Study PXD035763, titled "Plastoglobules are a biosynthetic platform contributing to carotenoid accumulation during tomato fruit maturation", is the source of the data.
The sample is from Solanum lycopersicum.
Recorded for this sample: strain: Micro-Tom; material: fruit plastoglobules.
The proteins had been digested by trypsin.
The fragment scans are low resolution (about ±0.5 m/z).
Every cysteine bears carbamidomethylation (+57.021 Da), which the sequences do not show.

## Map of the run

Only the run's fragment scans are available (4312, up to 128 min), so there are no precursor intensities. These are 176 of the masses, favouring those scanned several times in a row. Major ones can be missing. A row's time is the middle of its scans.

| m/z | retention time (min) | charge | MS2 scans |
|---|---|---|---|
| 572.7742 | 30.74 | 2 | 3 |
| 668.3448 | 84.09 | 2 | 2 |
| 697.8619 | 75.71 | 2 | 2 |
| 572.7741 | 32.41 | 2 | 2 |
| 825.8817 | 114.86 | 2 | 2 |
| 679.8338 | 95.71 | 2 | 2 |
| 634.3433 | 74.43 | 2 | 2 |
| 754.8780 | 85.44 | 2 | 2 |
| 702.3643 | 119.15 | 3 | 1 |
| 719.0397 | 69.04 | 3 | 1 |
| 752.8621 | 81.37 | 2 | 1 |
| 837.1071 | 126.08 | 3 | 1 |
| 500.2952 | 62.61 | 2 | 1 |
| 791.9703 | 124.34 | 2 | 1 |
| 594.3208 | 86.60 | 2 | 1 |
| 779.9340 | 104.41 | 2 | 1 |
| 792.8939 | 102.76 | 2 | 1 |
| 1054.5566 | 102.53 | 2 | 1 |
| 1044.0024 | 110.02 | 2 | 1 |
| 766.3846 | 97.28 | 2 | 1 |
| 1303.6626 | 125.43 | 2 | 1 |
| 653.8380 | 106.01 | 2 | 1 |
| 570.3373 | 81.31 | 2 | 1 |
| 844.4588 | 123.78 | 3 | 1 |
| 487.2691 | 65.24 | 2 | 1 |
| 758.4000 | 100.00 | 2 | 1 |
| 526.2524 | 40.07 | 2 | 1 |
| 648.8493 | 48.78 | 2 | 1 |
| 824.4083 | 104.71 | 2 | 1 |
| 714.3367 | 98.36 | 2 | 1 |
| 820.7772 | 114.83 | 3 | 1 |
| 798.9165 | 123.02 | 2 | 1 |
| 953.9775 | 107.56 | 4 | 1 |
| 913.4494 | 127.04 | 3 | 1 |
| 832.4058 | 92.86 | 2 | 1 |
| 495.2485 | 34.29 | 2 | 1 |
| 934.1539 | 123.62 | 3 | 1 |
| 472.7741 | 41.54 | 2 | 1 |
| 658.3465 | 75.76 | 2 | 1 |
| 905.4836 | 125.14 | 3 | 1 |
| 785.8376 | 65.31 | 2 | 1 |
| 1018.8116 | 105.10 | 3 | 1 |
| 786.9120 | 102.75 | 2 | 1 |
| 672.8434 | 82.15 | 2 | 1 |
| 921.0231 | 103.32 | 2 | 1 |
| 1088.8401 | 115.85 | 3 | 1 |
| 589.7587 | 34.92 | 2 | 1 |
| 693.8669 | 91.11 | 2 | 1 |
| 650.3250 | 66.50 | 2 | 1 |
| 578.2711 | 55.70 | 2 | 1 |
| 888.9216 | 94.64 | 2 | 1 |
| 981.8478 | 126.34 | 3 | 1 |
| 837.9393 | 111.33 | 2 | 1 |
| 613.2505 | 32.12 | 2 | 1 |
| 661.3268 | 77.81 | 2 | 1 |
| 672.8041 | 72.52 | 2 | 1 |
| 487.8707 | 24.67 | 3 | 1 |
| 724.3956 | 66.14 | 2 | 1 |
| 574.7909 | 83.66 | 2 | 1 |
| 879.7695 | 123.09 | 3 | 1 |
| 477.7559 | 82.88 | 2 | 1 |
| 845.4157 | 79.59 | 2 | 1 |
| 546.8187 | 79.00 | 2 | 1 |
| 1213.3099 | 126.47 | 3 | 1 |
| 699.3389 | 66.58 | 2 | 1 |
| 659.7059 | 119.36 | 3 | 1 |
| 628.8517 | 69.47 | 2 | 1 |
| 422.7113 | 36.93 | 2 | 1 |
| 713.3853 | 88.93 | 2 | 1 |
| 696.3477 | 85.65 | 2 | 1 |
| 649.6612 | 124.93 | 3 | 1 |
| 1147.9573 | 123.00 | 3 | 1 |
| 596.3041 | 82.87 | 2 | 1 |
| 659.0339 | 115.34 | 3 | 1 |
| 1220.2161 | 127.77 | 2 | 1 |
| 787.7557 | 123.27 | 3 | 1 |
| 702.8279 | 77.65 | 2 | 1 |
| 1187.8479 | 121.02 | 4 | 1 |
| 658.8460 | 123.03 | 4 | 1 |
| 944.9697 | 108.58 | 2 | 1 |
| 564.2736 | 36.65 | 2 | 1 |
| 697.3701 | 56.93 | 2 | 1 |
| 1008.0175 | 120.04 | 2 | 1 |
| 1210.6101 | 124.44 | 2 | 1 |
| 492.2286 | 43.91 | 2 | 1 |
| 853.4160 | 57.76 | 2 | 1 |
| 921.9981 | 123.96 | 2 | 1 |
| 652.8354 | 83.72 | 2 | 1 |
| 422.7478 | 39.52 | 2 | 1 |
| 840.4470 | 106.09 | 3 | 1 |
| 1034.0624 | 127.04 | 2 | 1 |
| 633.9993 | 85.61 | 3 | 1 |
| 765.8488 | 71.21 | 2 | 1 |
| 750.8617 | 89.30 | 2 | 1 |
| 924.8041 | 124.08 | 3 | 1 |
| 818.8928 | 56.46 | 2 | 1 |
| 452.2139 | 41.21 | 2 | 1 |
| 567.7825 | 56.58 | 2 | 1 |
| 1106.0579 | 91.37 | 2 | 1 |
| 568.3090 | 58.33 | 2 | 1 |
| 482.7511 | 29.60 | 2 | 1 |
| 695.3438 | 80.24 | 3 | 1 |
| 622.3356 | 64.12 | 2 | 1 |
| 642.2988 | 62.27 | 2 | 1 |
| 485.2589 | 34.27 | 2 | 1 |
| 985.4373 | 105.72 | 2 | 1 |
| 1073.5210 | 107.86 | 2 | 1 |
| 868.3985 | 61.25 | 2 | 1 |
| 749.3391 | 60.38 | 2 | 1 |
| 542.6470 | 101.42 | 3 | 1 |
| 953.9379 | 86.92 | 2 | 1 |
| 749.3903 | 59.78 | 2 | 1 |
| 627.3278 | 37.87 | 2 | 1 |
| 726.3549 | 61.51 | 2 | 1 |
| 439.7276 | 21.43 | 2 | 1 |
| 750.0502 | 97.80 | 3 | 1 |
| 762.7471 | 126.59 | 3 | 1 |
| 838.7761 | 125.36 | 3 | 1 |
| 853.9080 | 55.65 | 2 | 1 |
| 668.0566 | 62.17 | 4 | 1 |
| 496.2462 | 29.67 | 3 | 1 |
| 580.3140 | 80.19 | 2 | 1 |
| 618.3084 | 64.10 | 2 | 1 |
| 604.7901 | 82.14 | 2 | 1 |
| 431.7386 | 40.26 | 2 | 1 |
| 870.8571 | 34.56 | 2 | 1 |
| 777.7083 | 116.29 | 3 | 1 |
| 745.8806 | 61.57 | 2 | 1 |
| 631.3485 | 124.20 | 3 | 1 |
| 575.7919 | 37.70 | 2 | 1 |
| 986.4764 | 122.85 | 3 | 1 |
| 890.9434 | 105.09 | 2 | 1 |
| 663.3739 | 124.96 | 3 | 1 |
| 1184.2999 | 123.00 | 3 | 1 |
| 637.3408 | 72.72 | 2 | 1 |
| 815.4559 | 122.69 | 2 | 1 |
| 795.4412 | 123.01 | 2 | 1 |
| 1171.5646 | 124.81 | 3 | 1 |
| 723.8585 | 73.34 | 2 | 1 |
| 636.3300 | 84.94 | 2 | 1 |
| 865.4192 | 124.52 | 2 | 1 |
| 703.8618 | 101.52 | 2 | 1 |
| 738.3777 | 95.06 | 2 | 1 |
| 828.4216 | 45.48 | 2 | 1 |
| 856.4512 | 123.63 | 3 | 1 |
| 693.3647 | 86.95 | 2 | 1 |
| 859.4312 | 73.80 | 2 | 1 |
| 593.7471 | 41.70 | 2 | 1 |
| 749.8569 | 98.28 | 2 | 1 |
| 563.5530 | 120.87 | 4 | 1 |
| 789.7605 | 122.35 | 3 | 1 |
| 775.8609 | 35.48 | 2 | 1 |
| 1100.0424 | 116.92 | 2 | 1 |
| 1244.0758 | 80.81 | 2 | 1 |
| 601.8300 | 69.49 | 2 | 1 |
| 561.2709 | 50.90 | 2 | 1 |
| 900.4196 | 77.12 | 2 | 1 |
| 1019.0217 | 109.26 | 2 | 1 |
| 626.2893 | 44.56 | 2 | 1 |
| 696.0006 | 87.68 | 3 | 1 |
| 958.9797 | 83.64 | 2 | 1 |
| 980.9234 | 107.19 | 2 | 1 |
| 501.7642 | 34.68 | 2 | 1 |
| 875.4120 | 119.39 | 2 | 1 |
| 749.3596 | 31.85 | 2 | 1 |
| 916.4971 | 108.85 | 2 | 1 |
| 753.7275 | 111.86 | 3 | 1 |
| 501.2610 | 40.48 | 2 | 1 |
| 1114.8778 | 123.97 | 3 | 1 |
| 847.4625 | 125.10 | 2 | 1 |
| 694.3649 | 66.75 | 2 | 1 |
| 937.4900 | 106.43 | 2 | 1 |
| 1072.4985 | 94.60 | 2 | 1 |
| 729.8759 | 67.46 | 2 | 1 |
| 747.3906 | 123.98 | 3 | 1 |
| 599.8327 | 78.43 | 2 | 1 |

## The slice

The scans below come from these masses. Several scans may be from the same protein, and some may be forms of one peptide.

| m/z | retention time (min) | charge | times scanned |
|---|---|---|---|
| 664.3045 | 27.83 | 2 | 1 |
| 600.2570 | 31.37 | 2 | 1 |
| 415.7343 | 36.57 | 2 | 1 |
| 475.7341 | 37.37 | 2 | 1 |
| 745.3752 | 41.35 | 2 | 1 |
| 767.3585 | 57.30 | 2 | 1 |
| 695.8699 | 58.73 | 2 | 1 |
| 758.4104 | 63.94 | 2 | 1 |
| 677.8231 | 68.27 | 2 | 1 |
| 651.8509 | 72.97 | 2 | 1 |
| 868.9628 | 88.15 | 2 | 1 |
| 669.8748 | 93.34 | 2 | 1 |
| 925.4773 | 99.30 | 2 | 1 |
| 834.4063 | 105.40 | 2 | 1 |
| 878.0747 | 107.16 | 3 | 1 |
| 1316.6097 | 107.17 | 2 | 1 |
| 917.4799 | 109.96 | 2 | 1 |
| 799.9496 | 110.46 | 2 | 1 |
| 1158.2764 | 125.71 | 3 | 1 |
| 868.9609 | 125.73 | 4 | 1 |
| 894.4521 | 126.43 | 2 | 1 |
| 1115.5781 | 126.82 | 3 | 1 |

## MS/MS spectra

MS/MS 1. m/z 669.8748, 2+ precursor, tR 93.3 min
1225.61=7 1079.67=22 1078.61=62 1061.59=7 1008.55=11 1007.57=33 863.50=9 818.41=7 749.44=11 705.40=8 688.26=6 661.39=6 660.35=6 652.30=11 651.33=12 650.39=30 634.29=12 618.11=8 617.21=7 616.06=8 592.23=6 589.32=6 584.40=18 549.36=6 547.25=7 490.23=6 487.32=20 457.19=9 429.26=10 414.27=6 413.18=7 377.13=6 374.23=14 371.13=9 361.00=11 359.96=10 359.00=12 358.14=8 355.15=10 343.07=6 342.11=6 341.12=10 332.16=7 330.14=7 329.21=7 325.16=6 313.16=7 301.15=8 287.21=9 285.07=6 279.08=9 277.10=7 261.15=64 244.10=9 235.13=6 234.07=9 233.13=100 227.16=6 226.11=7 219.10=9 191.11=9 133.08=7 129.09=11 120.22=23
Best match: LFAGSNVYLLNK
Conf.: secure
Peak labels:
120.22	Imm-F
129.09	y1-H2O
233.13	a2
244.10	y2-NH3 or b2-NH3
261.15	y2 or b2
332.16	b3
371.13	b4-H2O
374.23	y3
487.32	y4
650.39	y5
651.33	y5+i
749.44	y6
863.50	y7
1007.57	y9
1008.55	y9+i
1078.61	y10
1079.67	y10+i
1225.61	y11

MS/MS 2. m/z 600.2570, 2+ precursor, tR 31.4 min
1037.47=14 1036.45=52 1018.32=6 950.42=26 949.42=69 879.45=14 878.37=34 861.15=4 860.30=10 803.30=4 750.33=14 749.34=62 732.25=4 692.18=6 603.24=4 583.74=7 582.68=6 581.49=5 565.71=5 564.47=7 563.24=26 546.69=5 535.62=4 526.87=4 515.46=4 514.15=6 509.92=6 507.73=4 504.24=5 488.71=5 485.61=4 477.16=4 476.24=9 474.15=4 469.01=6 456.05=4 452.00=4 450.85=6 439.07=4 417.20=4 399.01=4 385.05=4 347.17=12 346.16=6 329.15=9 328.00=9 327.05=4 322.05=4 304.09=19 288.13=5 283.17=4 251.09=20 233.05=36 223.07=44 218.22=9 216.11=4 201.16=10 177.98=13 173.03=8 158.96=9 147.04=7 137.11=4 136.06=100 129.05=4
Best match: YSAEGESEEAK
Conf.: secure
Peak labels:
129.05	y1-H2O
147.04	y1
201.16	y2-NH3
218.22	y2
223.07	a2
233.05	b2-H2O
251.09	b2
304.09	b3-H2O
322.05	b3
347.17	y3
476.24	y4
477.16	y4+i
563.24	y5
732.25	y7-NH3
749.34	y7
750.33	y7+i
860.30	y8-H2O
861.15	y8-H2O+i
878.37	y8
879.45	y8+i
949.42	y9
950.42	y9+i
1036.45	y10
1037.47	y10+i

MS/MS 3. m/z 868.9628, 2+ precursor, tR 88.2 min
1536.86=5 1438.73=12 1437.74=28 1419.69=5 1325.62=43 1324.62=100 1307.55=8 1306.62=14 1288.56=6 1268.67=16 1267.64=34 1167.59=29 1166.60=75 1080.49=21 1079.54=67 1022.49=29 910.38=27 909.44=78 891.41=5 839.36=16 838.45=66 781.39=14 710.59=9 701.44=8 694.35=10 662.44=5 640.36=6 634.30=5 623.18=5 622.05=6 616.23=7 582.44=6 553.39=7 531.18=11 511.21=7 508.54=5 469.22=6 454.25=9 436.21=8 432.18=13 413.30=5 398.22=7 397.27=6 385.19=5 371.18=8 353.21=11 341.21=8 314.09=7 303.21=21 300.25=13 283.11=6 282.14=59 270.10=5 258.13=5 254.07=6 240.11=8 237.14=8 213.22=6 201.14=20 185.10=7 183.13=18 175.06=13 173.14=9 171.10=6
Best match: VTVLGTSGLAGSYVEQR
Conf.: secure
Peak labels:
173.14	a2
175.06	y1
183.13	b2-H2O
201.14	b2
282.14	b3-H2O
300.25	b3
303.21	y2
385.19	a4
413.30	b4
432.18	y3
531.18	y4
553.39	b6-H2O
634.30	y12^2
640.36	b7-H2O
694.35	y5
710.59	y14-H2O^2
781.39	y6
838.45	y7
839.36	y7+i
891.41	y8-H2O
909.44	y8
910.38	y8+i
1022.49	y9
1079.54	y10
1080.49	y10+i
1166.60	y11
1167.59	y11+i
1267.64	y12
1268.67	y12+i
1306.62	y13-H2O
1324.62	y13
1325.62	y13+i
1419.69	y14-H2O
1437.74	y14
1438.73	y14+i
1536.86	y15

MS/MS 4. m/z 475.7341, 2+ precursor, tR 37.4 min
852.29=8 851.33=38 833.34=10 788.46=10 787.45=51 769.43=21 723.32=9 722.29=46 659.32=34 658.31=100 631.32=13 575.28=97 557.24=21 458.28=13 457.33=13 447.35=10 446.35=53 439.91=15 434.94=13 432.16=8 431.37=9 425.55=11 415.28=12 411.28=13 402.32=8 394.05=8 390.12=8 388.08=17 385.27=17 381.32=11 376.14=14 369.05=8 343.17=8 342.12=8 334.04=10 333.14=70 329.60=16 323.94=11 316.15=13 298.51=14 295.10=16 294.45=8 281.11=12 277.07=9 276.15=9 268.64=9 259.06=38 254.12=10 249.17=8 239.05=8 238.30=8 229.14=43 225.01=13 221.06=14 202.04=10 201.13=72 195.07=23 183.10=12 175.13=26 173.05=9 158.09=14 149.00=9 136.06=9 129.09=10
Best match: VEM(+15.99)ELGTR
Conf.: secure
Peak labels:
158.09	y1-NH3
175.13	y1
201.13	a2
229.14	b2
276.15	y2
316.15	y3-NH3
333.14	y3
376.14	b3
446.35	y4
447.35	y4+i
557.24	y5-H2O
575.28	y5
722.29	y6
723.32	y6+i
833.34	y7-H2O
851.33	y7
852.29	y7+i

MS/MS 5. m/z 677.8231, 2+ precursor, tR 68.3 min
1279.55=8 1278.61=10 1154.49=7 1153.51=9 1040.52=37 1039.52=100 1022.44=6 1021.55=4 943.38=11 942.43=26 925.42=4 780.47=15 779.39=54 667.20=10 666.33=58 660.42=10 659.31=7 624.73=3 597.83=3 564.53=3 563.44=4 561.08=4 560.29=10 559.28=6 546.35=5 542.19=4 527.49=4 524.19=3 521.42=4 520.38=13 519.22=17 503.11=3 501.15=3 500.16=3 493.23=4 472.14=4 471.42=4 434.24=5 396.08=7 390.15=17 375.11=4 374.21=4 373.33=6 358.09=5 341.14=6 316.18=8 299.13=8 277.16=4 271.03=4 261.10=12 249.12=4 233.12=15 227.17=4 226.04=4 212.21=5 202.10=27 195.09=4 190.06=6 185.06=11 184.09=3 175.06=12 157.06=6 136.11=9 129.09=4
Best match: SNNPYLFESQR
Conf.: secure
Peak labels:
136.11	Imm-Y
157.06	y1-H2O
175.06	y1
184.09	b2-H2O
185.06	b2-NH3
202.10	b2
299.13	b3-NH3
316.18	b3
390.15	y3
396.08	b4-NH3
519.22	y4
559.28	b5-NH3
666.33	y5
667.20	y5+i
779.39	y6
780.47	y6+i
925.42	y7-NH3
942.43	y7
943.38	y7+i
1021.55	y8-H2O
1022.44	y8-NH3
1039.52	y8
1040.52	y8+i
1153.51	y9
1154.49	y9+i

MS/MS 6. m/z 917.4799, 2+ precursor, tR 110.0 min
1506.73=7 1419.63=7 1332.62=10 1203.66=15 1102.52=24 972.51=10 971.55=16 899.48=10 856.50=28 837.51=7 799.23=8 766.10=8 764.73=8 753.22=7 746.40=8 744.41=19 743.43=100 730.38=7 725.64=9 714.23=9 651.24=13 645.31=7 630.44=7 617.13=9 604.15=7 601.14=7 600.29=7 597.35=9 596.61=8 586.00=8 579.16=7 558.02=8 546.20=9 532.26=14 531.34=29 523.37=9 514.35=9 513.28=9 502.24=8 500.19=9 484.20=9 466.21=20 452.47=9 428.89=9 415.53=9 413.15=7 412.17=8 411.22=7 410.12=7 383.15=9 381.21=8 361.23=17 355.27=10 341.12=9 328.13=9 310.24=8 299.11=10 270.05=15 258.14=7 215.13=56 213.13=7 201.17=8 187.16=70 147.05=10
Best match: TILSSETMDIPDGITIK
Conf.: secure
Peak labels:
147.05	y1
187.16	a2
215.13	b2
310.24	b3-H2O
328.13	b3
361.23	y3
428.89	y8^2
484.20	b5-H2O
502.24	b5
513.28	y5-H2O
514.35	y5-NH3
531.34	y5
714.23	b7-H2O
743.43	y7
744.41	y7+i
856.50	y8
971.55	y9
972.51	y9+i
1102.52	y10
1203.66	y11
1332.62	y12
1419.63	y13
1506.73	y14

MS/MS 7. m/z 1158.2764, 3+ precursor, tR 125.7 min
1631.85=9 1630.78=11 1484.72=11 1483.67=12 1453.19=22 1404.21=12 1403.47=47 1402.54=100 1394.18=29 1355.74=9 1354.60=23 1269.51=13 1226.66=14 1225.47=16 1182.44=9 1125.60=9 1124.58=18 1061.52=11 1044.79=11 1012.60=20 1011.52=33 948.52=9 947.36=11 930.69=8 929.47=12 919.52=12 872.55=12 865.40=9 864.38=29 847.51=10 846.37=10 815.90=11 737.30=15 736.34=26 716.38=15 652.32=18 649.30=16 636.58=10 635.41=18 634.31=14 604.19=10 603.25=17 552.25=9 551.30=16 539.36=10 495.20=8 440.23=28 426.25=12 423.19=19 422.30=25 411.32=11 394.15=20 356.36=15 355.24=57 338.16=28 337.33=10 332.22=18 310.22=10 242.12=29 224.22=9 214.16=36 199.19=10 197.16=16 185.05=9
Best match: QLLLTTPGLGDYISGSILFEETLFQSTTDGKK
Conf.: secure
Peak labels:
214.16	a2
242.12	b2
332.22	y3
338.16	b3-NH3
355.24	b3
356.36	b3+i
551.30	b5-H2O
649.30	y6
652.32	b6-H2O
736.34	y7
737.30	y7+i
815.90	y14^2
846.37	y8-H2O or y23^3
864.38	y8
872.55	y15^2
919.52	b9-H2O
1011.52	y9
1012.60	y9+i
1044.79	y19^2
1124.58	y10
1125.60	y10+i
1182.44	y21^2
1225.47	y11
1226.66	y11+i
1354.60	y12
1355.74	y12+i
1402.54	y26^2
1453.19	y27^2
1483.67	y13
1484.72	y13+i
1630.78	y14
1631.85	y14+i

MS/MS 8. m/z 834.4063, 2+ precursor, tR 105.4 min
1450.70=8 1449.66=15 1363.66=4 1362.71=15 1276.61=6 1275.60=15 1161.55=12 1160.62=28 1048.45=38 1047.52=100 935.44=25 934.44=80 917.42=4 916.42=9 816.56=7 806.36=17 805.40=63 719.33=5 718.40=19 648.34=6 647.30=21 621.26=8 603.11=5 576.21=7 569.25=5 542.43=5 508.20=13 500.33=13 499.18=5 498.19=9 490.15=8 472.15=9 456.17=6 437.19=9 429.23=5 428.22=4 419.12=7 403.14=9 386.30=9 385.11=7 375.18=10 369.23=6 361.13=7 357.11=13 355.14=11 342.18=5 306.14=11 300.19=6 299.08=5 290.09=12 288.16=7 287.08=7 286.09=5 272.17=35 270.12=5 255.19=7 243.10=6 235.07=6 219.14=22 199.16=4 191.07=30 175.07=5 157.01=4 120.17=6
Best match: AFSSDILESAFNNPR
Conf.: secure
Peak labels:
120.17	Imm-F
157.01	y1-H2O
175.07	y1
191.07	a2
219.14	b2
255.19	y2-NH3
272.17	y2
306.14	b3
369.23	y3-NH3
375.18	b4-H2O
386.30	y3
403.14	y7^2
490.15	b5-H2O
500.33	y4
508.20	b5
621.26	b6
647.30	y5
648.34	y5+i
718.40	y6
719.33	y6+i
805.40	y7
806.36	y7+i
916.42	y8-H2O
934.44	y8
935.44	y8+i
1047.52	y9
1048.45	y9+i
1160.62	y10
1161.55	y10+i
1275.60	y11
1276.61	y11+i
1362.71	y12
1363.66	y12+i
1449.66	y13
1450.70	y13+i

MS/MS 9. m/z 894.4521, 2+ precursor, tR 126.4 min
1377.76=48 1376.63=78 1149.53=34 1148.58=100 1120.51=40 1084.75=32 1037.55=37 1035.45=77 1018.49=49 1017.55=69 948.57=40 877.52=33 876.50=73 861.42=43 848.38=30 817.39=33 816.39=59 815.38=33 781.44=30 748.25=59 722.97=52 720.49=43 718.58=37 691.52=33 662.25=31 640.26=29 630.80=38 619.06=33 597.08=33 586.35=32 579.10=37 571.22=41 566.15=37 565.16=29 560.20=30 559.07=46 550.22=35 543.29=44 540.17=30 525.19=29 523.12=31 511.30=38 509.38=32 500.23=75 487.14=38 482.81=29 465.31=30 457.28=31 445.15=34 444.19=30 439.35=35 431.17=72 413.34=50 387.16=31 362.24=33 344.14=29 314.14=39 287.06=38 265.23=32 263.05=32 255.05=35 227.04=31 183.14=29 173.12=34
Best match: RGQDQYLSSILDFVF
Conf.: secure
Peak labels:
265.23	y2
314.14	a3
457.28	b4
640.26	y5
748.25	b6
861.42	b7
948.57	b8
1035.45	b9
1148.58	b10
1149.53	b10+i
1376.63	b12
1377.76	b12+i

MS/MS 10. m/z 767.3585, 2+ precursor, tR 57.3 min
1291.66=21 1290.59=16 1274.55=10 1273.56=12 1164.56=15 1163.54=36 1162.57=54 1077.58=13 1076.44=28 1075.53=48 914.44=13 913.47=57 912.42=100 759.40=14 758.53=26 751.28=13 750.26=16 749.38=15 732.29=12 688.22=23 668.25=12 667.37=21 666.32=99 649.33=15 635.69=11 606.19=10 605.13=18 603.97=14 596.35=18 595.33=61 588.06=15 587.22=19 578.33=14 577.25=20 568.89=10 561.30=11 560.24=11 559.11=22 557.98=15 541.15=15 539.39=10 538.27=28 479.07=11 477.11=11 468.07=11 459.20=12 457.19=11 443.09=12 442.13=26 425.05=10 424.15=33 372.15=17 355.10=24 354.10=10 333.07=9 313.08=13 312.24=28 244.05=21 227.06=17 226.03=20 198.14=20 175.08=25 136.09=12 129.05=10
Best match: QDQSYFVAGPEHR
Conf.: secure
Peak labels:
136.09	Imm-Y
175.08	y1
226.03	b2-H2O
244.05	b2
312.24	y2
354.10	b3-H2O
355.10	b3-NH3
372.15	b3
424.15	y3-NH3
425.05	y3-NH3+i
442.13	b4-NH3
459.20	b4
538.27	y4
539.39	y4+i
577.25	y5-H2O
595.33	y5
596.35	y5+i
605.13	b5-NH3
606.19	b5-NH3+i
649.33	y6-NH3
666.32	y6
667.37	y6+i
758.53	p-H2O^2
912.42	y8
913.47	y8+i
1075.53	y9
1162.57	y10
1163.54	y10+i
1273.56	y11-NH3
1274.55	y11-NH3+i
1290.59	y11

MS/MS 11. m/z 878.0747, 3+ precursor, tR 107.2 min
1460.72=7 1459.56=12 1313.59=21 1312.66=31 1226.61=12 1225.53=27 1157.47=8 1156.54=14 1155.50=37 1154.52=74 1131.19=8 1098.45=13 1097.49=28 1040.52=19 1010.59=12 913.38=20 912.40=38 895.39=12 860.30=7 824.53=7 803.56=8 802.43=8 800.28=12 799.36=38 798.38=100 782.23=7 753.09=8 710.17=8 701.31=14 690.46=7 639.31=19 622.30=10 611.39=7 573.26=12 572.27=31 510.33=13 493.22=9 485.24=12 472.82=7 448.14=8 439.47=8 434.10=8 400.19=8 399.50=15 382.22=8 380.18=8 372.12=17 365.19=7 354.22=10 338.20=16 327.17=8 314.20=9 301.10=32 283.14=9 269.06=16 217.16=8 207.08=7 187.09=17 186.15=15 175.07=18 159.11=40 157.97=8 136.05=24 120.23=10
Best match: SVNAPGNLQEYFSAGGQNPESFYR
Conf.: secure
Peak labels:
120.23	Imm-F
136.05	Imm-Y
159.11	a2
175.07	y1
187.09	b2
283.14	b3-H2O
301.10	b3
338.20	y2
354.22	b4-H2O
372.12	b4
400.19	y6^2
485.24	y3
572.27	y4
573.26	y4+i
622.30	b7-H2O
701.31	y5
798.38	y6
799.36	y6+i
895.39	y7-NH3
912.40	y7
913.38	y7+i
1010.59	b10
1040.52	y8
1097.49	y9
1098.45	y9+i
1131.19	y20^2
1154.52	y10
1155.50	y10+i
1225.53	y11
1226.61	y11+i
1312.66	y12
1313.59	y12+i
1459.56	y13

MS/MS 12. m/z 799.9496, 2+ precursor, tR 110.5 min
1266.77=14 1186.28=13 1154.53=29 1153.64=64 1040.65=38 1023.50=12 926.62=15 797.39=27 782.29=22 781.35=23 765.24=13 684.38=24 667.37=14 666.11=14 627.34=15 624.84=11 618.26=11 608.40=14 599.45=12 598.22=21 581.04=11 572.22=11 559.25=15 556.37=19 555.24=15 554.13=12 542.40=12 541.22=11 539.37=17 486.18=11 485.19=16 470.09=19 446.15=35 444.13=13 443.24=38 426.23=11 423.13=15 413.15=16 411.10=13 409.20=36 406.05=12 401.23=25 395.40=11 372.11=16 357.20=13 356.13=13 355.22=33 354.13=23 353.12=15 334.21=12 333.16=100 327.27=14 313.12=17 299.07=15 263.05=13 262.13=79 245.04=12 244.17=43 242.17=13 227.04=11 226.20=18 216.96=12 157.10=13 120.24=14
Best match: FNAILNELQIAQPK
Conf.: secure
Peak labels:
226.20	y2-H2O
244.17	y2
262.13	b2
333.16	b3
354.13	y3-H2O
355.22	y3-NH3
372.11	y3
426.23	y4-NH3
443.24	y4
444.13	y4+i
446.15	b4
541.22	b5-H2O
556.37	y5
559.25	b5
667.37	y6-NH3
684.38	y6
797.39	y7
926.62	y8
1023.50	y9-NH3
1040.65	y9
1153.64	y10
1154.53	y10+i
1266.77	y11

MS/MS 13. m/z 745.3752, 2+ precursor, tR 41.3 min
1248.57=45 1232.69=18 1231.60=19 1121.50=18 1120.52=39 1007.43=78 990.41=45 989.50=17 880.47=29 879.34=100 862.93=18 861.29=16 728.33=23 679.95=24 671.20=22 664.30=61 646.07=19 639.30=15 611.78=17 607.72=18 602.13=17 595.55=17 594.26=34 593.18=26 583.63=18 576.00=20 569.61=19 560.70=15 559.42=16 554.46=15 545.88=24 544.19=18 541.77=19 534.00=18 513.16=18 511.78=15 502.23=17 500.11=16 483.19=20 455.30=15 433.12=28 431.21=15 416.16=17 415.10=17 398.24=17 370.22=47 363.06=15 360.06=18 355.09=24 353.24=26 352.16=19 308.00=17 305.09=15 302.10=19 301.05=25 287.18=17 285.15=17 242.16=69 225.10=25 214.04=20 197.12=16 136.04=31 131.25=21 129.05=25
Best match: IQQLQSQACQASK
Conf.: secure
Peak labels:
129.05	y1-H2O
214.04	a2
225.10	b2-NH3
242.16	b2
287.18	y3-H2O
305.09	y3
352.16	b3-H2O
353.24	b3-NH3
370.22	b3
416.16	y4-NH3
433.12	y4
455.30	a4
483.19	b4
593.18	y5
594.26	b5-NH3
664.30	y6
879.34	y8
990.41	y9-NH3
1007.43	y9
1120.52	y10
1121.50	y10+i
1248.57	y11

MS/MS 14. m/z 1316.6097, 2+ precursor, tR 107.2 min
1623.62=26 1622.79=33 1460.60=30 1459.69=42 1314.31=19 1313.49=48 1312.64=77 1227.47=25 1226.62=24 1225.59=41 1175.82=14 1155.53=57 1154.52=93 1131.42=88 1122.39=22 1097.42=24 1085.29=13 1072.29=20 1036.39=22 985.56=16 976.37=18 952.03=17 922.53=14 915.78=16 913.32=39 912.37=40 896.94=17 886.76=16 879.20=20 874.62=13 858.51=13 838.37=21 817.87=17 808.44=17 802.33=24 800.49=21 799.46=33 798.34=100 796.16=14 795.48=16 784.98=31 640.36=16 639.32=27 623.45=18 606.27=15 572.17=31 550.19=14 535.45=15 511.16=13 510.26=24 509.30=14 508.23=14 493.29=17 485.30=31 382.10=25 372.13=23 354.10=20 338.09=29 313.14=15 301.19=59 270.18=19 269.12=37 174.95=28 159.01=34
The same neutral mass as scan 11, at another charge and at about the same time. Shared peaks include scan 11's y6, y7, y9, y10, y11, y12, y13 and y20^2.
Best match: SVNAPGNLQEYFSAGGQNPESFYR
Conf.: secure
Peak labels:
159.01	a2
301.19	b3
338.09	y2
354.10	b4-H2O
372.13	b4
485.30	y3
508.23	b6-H2O
572.17	y4
640.36	b7
798.34	y6
799.46	y6+i
912.37	y7
1097.42	y9
1131.42	y20^2
1154.52	y10
1155.53	y10+i
1225.59	y11
1226.62	y11+i
1312.64	y12
1313.49	y12+i
1459.69	y13
1460.60	y13+i
1622.79	y14
1623.62	y14+i

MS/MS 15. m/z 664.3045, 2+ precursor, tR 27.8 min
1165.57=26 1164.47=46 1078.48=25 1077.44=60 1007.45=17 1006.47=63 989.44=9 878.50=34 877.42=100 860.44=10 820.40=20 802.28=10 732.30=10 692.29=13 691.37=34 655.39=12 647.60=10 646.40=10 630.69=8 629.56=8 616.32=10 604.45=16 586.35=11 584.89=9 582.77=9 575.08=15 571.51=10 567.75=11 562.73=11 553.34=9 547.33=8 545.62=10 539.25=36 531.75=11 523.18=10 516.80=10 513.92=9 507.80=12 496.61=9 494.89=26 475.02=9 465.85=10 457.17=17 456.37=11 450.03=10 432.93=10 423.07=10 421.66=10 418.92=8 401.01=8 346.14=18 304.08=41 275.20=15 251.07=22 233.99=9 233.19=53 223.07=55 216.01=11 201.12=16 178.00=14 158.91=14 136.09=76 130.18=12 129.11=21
Against scan 2, this peptide measures about 128.10 Da heavier. The peaks in common include that scan's b2. Shifted by that mass: that scan's y1 to 275.20 (y2 here), y4 to 604.45 (y5 here), y5 to 691.37 (y6 here), y7 to 877.42 (y8 here), y8 to 1006.47 (y9 here).
Best match: YSAEGESEEAKK
Conf.: secure
Peak labels:
129.11	y1-H2O
223.07	a2
233.19	b2-H2O
251.07	b2
275.20	y2
304.08	b3-H2O
346.14	y3 or y6^2
539.25	y10^2
586.35	y5-H2O
604.45	y5
655.39	p-H2O^2
691.37	y6
692.29	y6+i
820.40	y7
860.44	y8-NH3
877.42	y8
878.50	y8+i
989.44	y9-NH3
1006.47	y9
1007.45	y9+i
1077.44	y10
1078.48	y10+i
1164.47	y11
1165.57	y11+i

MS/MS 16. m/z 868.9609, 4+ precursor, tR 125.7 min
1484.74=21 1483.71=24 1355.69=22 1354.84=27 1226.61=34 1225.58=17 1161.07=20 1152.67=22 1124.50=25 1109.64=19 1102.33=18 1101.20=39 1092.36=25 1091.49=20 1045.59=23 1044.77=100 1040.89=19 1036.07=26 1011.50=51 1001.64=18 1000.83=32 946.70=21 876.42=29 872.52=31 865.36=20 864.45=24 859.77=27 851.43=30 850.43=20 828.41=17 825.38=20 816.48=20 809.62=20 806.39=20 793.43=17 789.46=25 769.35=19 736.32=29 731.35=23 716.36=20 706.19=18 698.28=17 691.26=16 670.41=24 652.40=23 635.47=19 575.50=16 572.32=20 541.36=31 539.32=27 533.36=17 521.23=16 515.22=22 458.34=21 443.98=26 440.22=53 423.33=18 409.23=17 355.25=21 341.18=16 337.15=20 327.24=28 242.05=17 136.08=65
The same neutral mass as scan 7, in a different charge state and at about the same time. Shared peaks include that scan's b3, y7, y8, y9, y11, y13, y15^2 and y19^2.
Best match: QLLLTTPGLGDYISGSILFEETLFQSTTDGKK
Conf.: probable
Peak labels:
136.08	Imm-Y
242.05	b2
327.24	a3
337.15	b3-H2O
355.25	b3
541.36	a5
652.40	b6-H2O
670.41	b6
736.32	y7
806.39	b8-H2O
864.45	y8
872.52	y15^2
1000.83	y18^2
1011.50	y9
1044.77	y19^2
1101.20	y20^2
1109.64	b11
1124.50	y10 or b21^2
1225.58	y11
1483.71	y13
1484.74	y13+i

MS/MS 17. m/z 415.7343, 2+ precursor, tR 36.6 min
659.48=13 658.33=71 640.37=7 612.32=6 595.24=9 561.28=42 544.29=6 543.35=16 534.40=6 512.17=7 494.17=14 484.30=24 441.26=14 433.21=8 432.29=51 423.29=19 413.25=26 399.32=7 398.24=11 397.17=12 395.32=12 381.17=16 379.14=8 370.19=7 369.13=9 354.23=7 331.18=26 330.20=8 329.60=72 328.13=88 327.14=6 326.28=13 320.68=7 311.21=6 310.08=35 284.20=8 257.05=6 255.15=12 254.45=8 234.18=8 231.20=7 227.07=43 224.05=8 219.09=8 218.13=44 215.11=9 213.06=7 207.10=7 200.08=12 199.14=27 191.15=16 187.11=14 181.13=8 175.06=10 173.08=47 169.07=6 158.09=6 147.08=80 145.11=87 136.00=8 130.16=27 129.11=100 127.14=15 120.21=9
Best match: ATPETIAK
Conf.: secure
Peak labels:
129.11	y1-H2O
145.11	a2
147.08	y1
173.08	b2
218.13	y2
329.60	y6^2
331.18	y3
381.17	b4-H2O
432.29	y4
433.21	y4+i
561.28	y5
595.24	b6-H2O
640.37	y6-H2O
658.33	y6
659.48	y6+i

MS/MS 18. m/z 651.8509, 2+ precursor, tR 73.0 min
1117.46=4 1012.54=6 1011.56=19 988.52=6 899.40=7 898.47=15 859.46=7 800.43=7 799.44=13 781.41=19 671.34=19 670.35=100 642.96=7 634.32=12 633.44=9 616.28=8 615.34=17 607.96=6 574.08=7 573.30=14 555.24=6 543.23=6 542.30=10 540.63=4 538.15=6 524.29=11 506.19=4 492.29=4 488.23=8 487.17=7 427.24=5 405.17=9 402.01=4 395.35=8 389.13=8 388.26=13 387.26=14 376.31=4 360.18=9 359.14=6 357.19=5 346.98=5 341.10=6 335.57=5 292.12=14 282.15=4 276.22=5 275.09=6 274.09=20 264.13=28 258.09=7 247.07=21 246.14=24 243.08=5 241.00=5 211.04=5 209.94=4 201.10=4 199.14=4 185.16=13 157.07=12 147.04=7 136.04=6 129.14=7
Best match: QYIVEPPTVEK
Conf.: secure
Peak labels:
129.14	y1-H2O
136.04	Imm-Y
147.04	y1
258.09	y2-H2O
264.13	a2
274.09	b2-H2O
292.12	b2
357.19	y3-H2O
387.26	b3-H2O
405.17	b3
487.17	b4-NH3
555.24	y5-H2O
573.30	y5
615.34	b5-H2O
633.44	b5
642.96	p-H2O^2
670.35	y6
671.34	y6+i
781.41	y7-H2O
799.44	y7
800.43	y7+i
898.47	y8
899.40	y8+i
1011.56	y9
1012.54	y9+i

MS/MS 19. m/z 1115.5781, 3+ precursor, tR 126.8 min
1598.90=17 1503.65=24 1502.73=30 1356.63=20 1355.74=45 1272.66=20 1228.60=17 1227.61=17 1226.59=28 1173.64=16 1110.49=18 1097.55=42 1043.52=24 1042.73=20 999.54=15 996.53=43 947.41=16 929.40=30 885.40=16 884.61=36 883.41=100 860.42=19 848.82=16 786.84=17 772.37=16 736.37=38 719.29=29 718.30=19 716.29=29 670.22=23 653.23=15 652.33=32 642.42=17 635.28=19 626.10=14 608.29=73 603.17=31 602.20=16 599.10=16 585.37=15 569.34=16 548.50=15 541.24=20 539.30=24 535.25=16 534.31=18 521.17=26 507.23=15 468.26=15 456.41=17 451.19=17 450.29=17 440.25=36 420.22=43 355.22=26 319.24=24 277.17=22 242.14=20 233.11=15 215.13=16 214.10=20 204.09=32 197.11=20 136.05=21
Compared with scan 7, this peptide measures about 128.09 Da lighter. Shared peaks include scan 7's b2 and b3. Shifted by that mass: that scan's y3 to 204.09 (y2 here), y6 to 521.17 (y5 here), y7 to 608.29 (y6 here), y8 to 736.37 (y7 here), y9 to 883.41 (y8 here).
Best match: QLLLTTPGLGDYISGSILFEETLFQSTTDGK
Conf.: secure
Peak labels:
136.05	Imm-Y
204.09	y2
214.10	a2
242.14	b2
319.24	y3
355.22	b3
420.22	y4
450.29	b4-H2O
468.26	b4
521.17	y5
569.34	b5
608.29	y6
642.42	a6
652.33	b6-H2O
653.23	b6-H2O+i
718.30	y7-H2O
719.29	y7-NH3
736.37	y7
883.41	y8
996.53	y9
1097.55	y10
1226.59	y11
1227.61	y11+i
1272.66	b12
1355.74	y12
1356.63	y12+i
1502.73	y13
1503.65	y13+i

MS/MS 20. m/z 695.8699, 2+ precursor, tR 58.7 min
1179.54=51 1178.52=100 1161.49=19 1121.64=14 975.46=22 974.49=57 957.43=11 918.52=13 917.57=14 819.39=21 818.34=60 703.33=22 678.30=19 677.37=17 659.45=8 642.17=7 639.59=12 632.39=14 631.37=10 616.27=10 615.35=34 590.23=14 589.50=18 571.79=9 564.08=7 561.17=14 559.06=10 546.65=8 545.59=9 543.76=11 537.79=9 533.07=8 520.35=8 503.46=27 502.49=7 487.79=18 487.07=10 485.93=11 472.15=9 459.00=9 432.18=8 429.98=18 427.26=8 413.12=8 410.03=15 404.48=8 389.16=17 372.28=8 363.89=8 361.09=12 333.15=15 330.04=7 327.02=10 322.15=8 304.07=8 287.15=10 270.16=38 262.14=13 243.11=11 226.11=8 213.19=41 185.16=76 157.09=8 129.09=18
Best match: IVGFGVDAENNKK
Conf.: secure
Peak labels:
129.09	y1-H2O
185.16	a2
213.19	b2
270.16	b3
372.28	y3-NH3
389.16	y3
410.03	y7^2
487.79	y9^2
503.46	y4
615.35	y5-NH3
616.27	y5-NH3+i
632.39	y5
639.59	y12^2
703.33	y6
818.34	y7
819.39	y7+i
917.57	y8
957.43	y9-NH3
974.49	y9
975.46	y9+i
1121.64	y10
1161.49	y11-NH3
1178.52	y11
1179.54	y11+i

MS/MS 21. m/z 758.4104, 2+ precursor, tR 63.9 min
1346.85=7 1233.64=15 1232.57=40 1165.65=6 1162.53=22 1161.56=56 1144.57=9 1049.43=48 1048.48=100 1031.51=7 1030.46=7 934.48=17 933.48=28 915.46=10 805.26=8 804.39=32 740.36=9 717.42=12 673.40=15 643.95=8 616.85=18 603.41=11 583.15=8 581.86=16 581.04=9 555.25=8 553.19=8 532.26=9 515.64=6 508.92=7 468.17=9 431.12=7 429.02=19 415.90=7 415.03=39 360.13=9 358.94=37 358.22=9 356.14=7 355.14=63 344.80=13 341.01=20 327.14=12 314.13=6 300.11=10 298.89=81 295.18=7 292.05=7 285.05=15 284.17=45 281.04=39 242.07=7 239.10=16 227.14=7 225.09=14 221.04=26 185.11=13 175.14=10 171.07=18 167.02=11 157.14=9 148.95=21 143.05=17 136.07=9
Best match: GILAIDESNATAGKR
Conf.: secure
Peak labels:
143.05	a2
157.14	y1-H2O
171.07	b2
175.14	y1
284.17	b3
327.14	a4
355.14	b4
356.14	b4+i
358.94	y7^2
431.12	y4
468.17	b5
515.64	y10-H2O^2
532.26	y5
555.25	a6
603.41	y6
616.85	y12^2
673.40	y13^2
717.42	y7
804.39	y8
805.26	y8+i
915.46	y9-H2O
933.48	y9
934.48	y9+i
1030.46	y10-H2O
1031.51	y10-NH3
1048.48	y10
1049.43	y10+i
1144.57	y11-NH3
1161.56	y11
1162.53	y11+i
1232.57	y12
1233.64	y12+i

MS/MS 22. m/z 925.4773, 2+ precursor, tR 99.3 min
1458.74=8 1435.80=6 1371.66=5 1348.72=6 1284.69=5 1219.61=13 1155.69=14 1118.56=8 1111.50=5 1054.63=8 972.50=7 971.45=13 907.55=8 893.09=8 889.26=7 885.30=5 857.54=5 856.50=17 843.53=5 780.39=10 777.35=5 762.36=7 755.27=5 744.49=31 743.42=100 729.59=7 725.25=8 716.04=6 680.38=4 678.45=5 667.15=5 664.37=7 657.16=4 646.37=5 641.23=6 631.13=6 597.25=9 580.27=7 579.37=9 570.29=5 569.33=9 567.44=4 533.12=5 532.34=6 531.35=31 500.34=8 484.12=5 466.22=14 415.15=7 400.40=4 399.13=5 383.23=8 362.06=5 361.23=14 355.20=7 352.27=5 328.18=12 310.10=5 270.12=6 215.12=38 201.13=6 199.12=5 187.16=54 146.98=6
Compared with scan 6, this peptide measures about 15.99 Da heavier. Recurring here: scan 6's b2, b3, y1, y3, y5, y7, y8 and y9. Moved by the same mass: that scan's y10 to 1118.56, y11 to 1219.61, y12 to 1348.72, y13 to 1435.80.
Best match: TILSSETM(+15.99)DIPDGITIK
Conf.: secure
Peak labels:
146.98	y1
187.16	a2
215.12	b2
310.10	b3-H2O
328.18	b3
361.23	y3
362.06	y3+i
415.15	b4
484.12	b5-H2O
531.35	y5
532.34	y5+i
646.37	y6
743.42	y7
744.49	y7+i
856.50	y8
857.54	y8+i
971.45	y9
972.50	y9+i
1118.56	y10
1219.61	y11
1348.72	y12
1435.80	y13

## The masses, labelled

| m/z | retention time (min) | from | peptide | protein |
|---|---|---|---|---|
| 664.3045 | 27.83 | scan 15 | YSAEGESEEAKK | Fructose-bisphosphate aldolase (A0A3Q7GAX9) |
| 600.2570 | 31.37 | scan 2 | YSAEGESEEAK | Fructose-bisphosphate aldolase (A0A3Q7GAX9) |
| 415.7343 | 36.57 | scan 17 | ATPETIAK | Fructose-bisphosphate aldolase (A0A3Q7GAX9) |
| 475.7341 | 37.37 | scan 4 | VEM(+15.99)ELGTR | Succinate dehydrogenase subunit 5, mitochondrial (A0A3Q7GAH8) |
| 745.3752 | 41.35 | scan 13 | IQQLQSQACQASK | Uncharacterized protein (A0A3Q7HAJ7) |
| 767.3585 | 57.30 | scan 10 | QDQSYFVAGPEHR | vicilin |
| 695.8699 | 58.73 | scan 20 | IVGFGVDAENNKK | vicilin |
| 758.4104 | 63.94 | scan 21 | GILAIDESNATAGKR | Fructose-bisphosphate aldolase (A0A3Q7GAX9) |
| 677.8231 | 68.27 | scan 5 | SNNPYLFESQR | vicilin |
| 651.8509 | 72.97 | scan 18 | QYIVEPPTVEK | Uncharacterized protein (A0A3Q7HAJ7) |
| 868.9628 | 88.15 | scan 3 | VTVLGTSGLAGSYVEQR | Succinate dehydrogenase subunit 5, mitochondrial (A0A3Q7GAH8) |
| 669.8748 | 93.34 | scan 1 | LFAGSNVYLLNK | vicilin |
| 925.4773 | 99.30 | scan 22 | TILSSETM(+15.99)DIPDGITIK | Large ribosomal subunit protein uL6 alpha-beta domain-containing protein (A0A3Q7HJ28) |
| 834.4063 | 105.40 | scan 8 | AFSSDILESAFNNPR | vicilin |
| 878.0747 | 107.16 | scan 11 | SVNAPGNLQEYFSAGGQNPESFYR | vicilin |
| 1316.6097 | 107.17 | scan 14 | SVNAPGNLQEYFSAGGQNPESFYR | vicilin |
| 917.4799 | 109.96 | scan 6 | TILSSETMDIPDGITIK | Large ribosomal subunit protein uL6 alpha-beta domain-containing protein (A0A3Q7HJ28) |
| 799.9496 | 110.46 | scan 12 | FNAILNELQIAQPK | Carbamoyl phosphate synthase arginine-specific large chain, chloroplastic (A0A3Q7H3D4) |
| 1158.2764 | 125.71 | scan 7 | QLLLTTPGLGDYISGSILFEETLFQSTTDGKK | Fructose-bisphosphate aldolase (A0A3Q7GAX9) |
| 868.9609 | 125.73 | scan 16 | QLLLTTPGLGDYISGSILFEETLFQSTTDGKK | Fructose-bisphosphate aldolase (A0A3Q7GAX9) |
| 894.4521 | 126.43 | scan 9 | RGQDQYLSSILDFVF | vicilin |
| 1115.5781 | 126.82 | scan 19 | QLLLTTPGLGDYISGSILFEETLFQSTTDGK | Fructose-bisphosphate aldolase (A0A3Q7GAX9) |

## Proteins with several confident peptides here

- Scans 1, 5, 8, 9, 10, 11, 14 and 20: 7 peptides of Vicilin (vicilin, B0JEU3). These scans cover residues 144-154, 239-250, 264-302, 484-496, 532-544 and 555-569 of its 569 residues.
- Scans 2, 7, 15, 16, 17, 19 and 21: 6 peptides of Fructose-bisphosphate aldolase (LOC101264821, A0A3Q7GAX9). These scans cover residues 65-79, 97-128, 278-285 and 375-386 of its 395 residues.
- Scans 3 and 4: 2 peptides of Succinate dehydrogenase subunit 5, mitochondrial (A0A3Q7GAH8). These scans cover residues 198-205 and 223-239 of its 240 residues.
- Scans 13 and 18: 2 peptides of Uncharacterized protein (A0A3Q7HAJ7). These scans cover residues 69-81 and 100-110 of its 186 residues.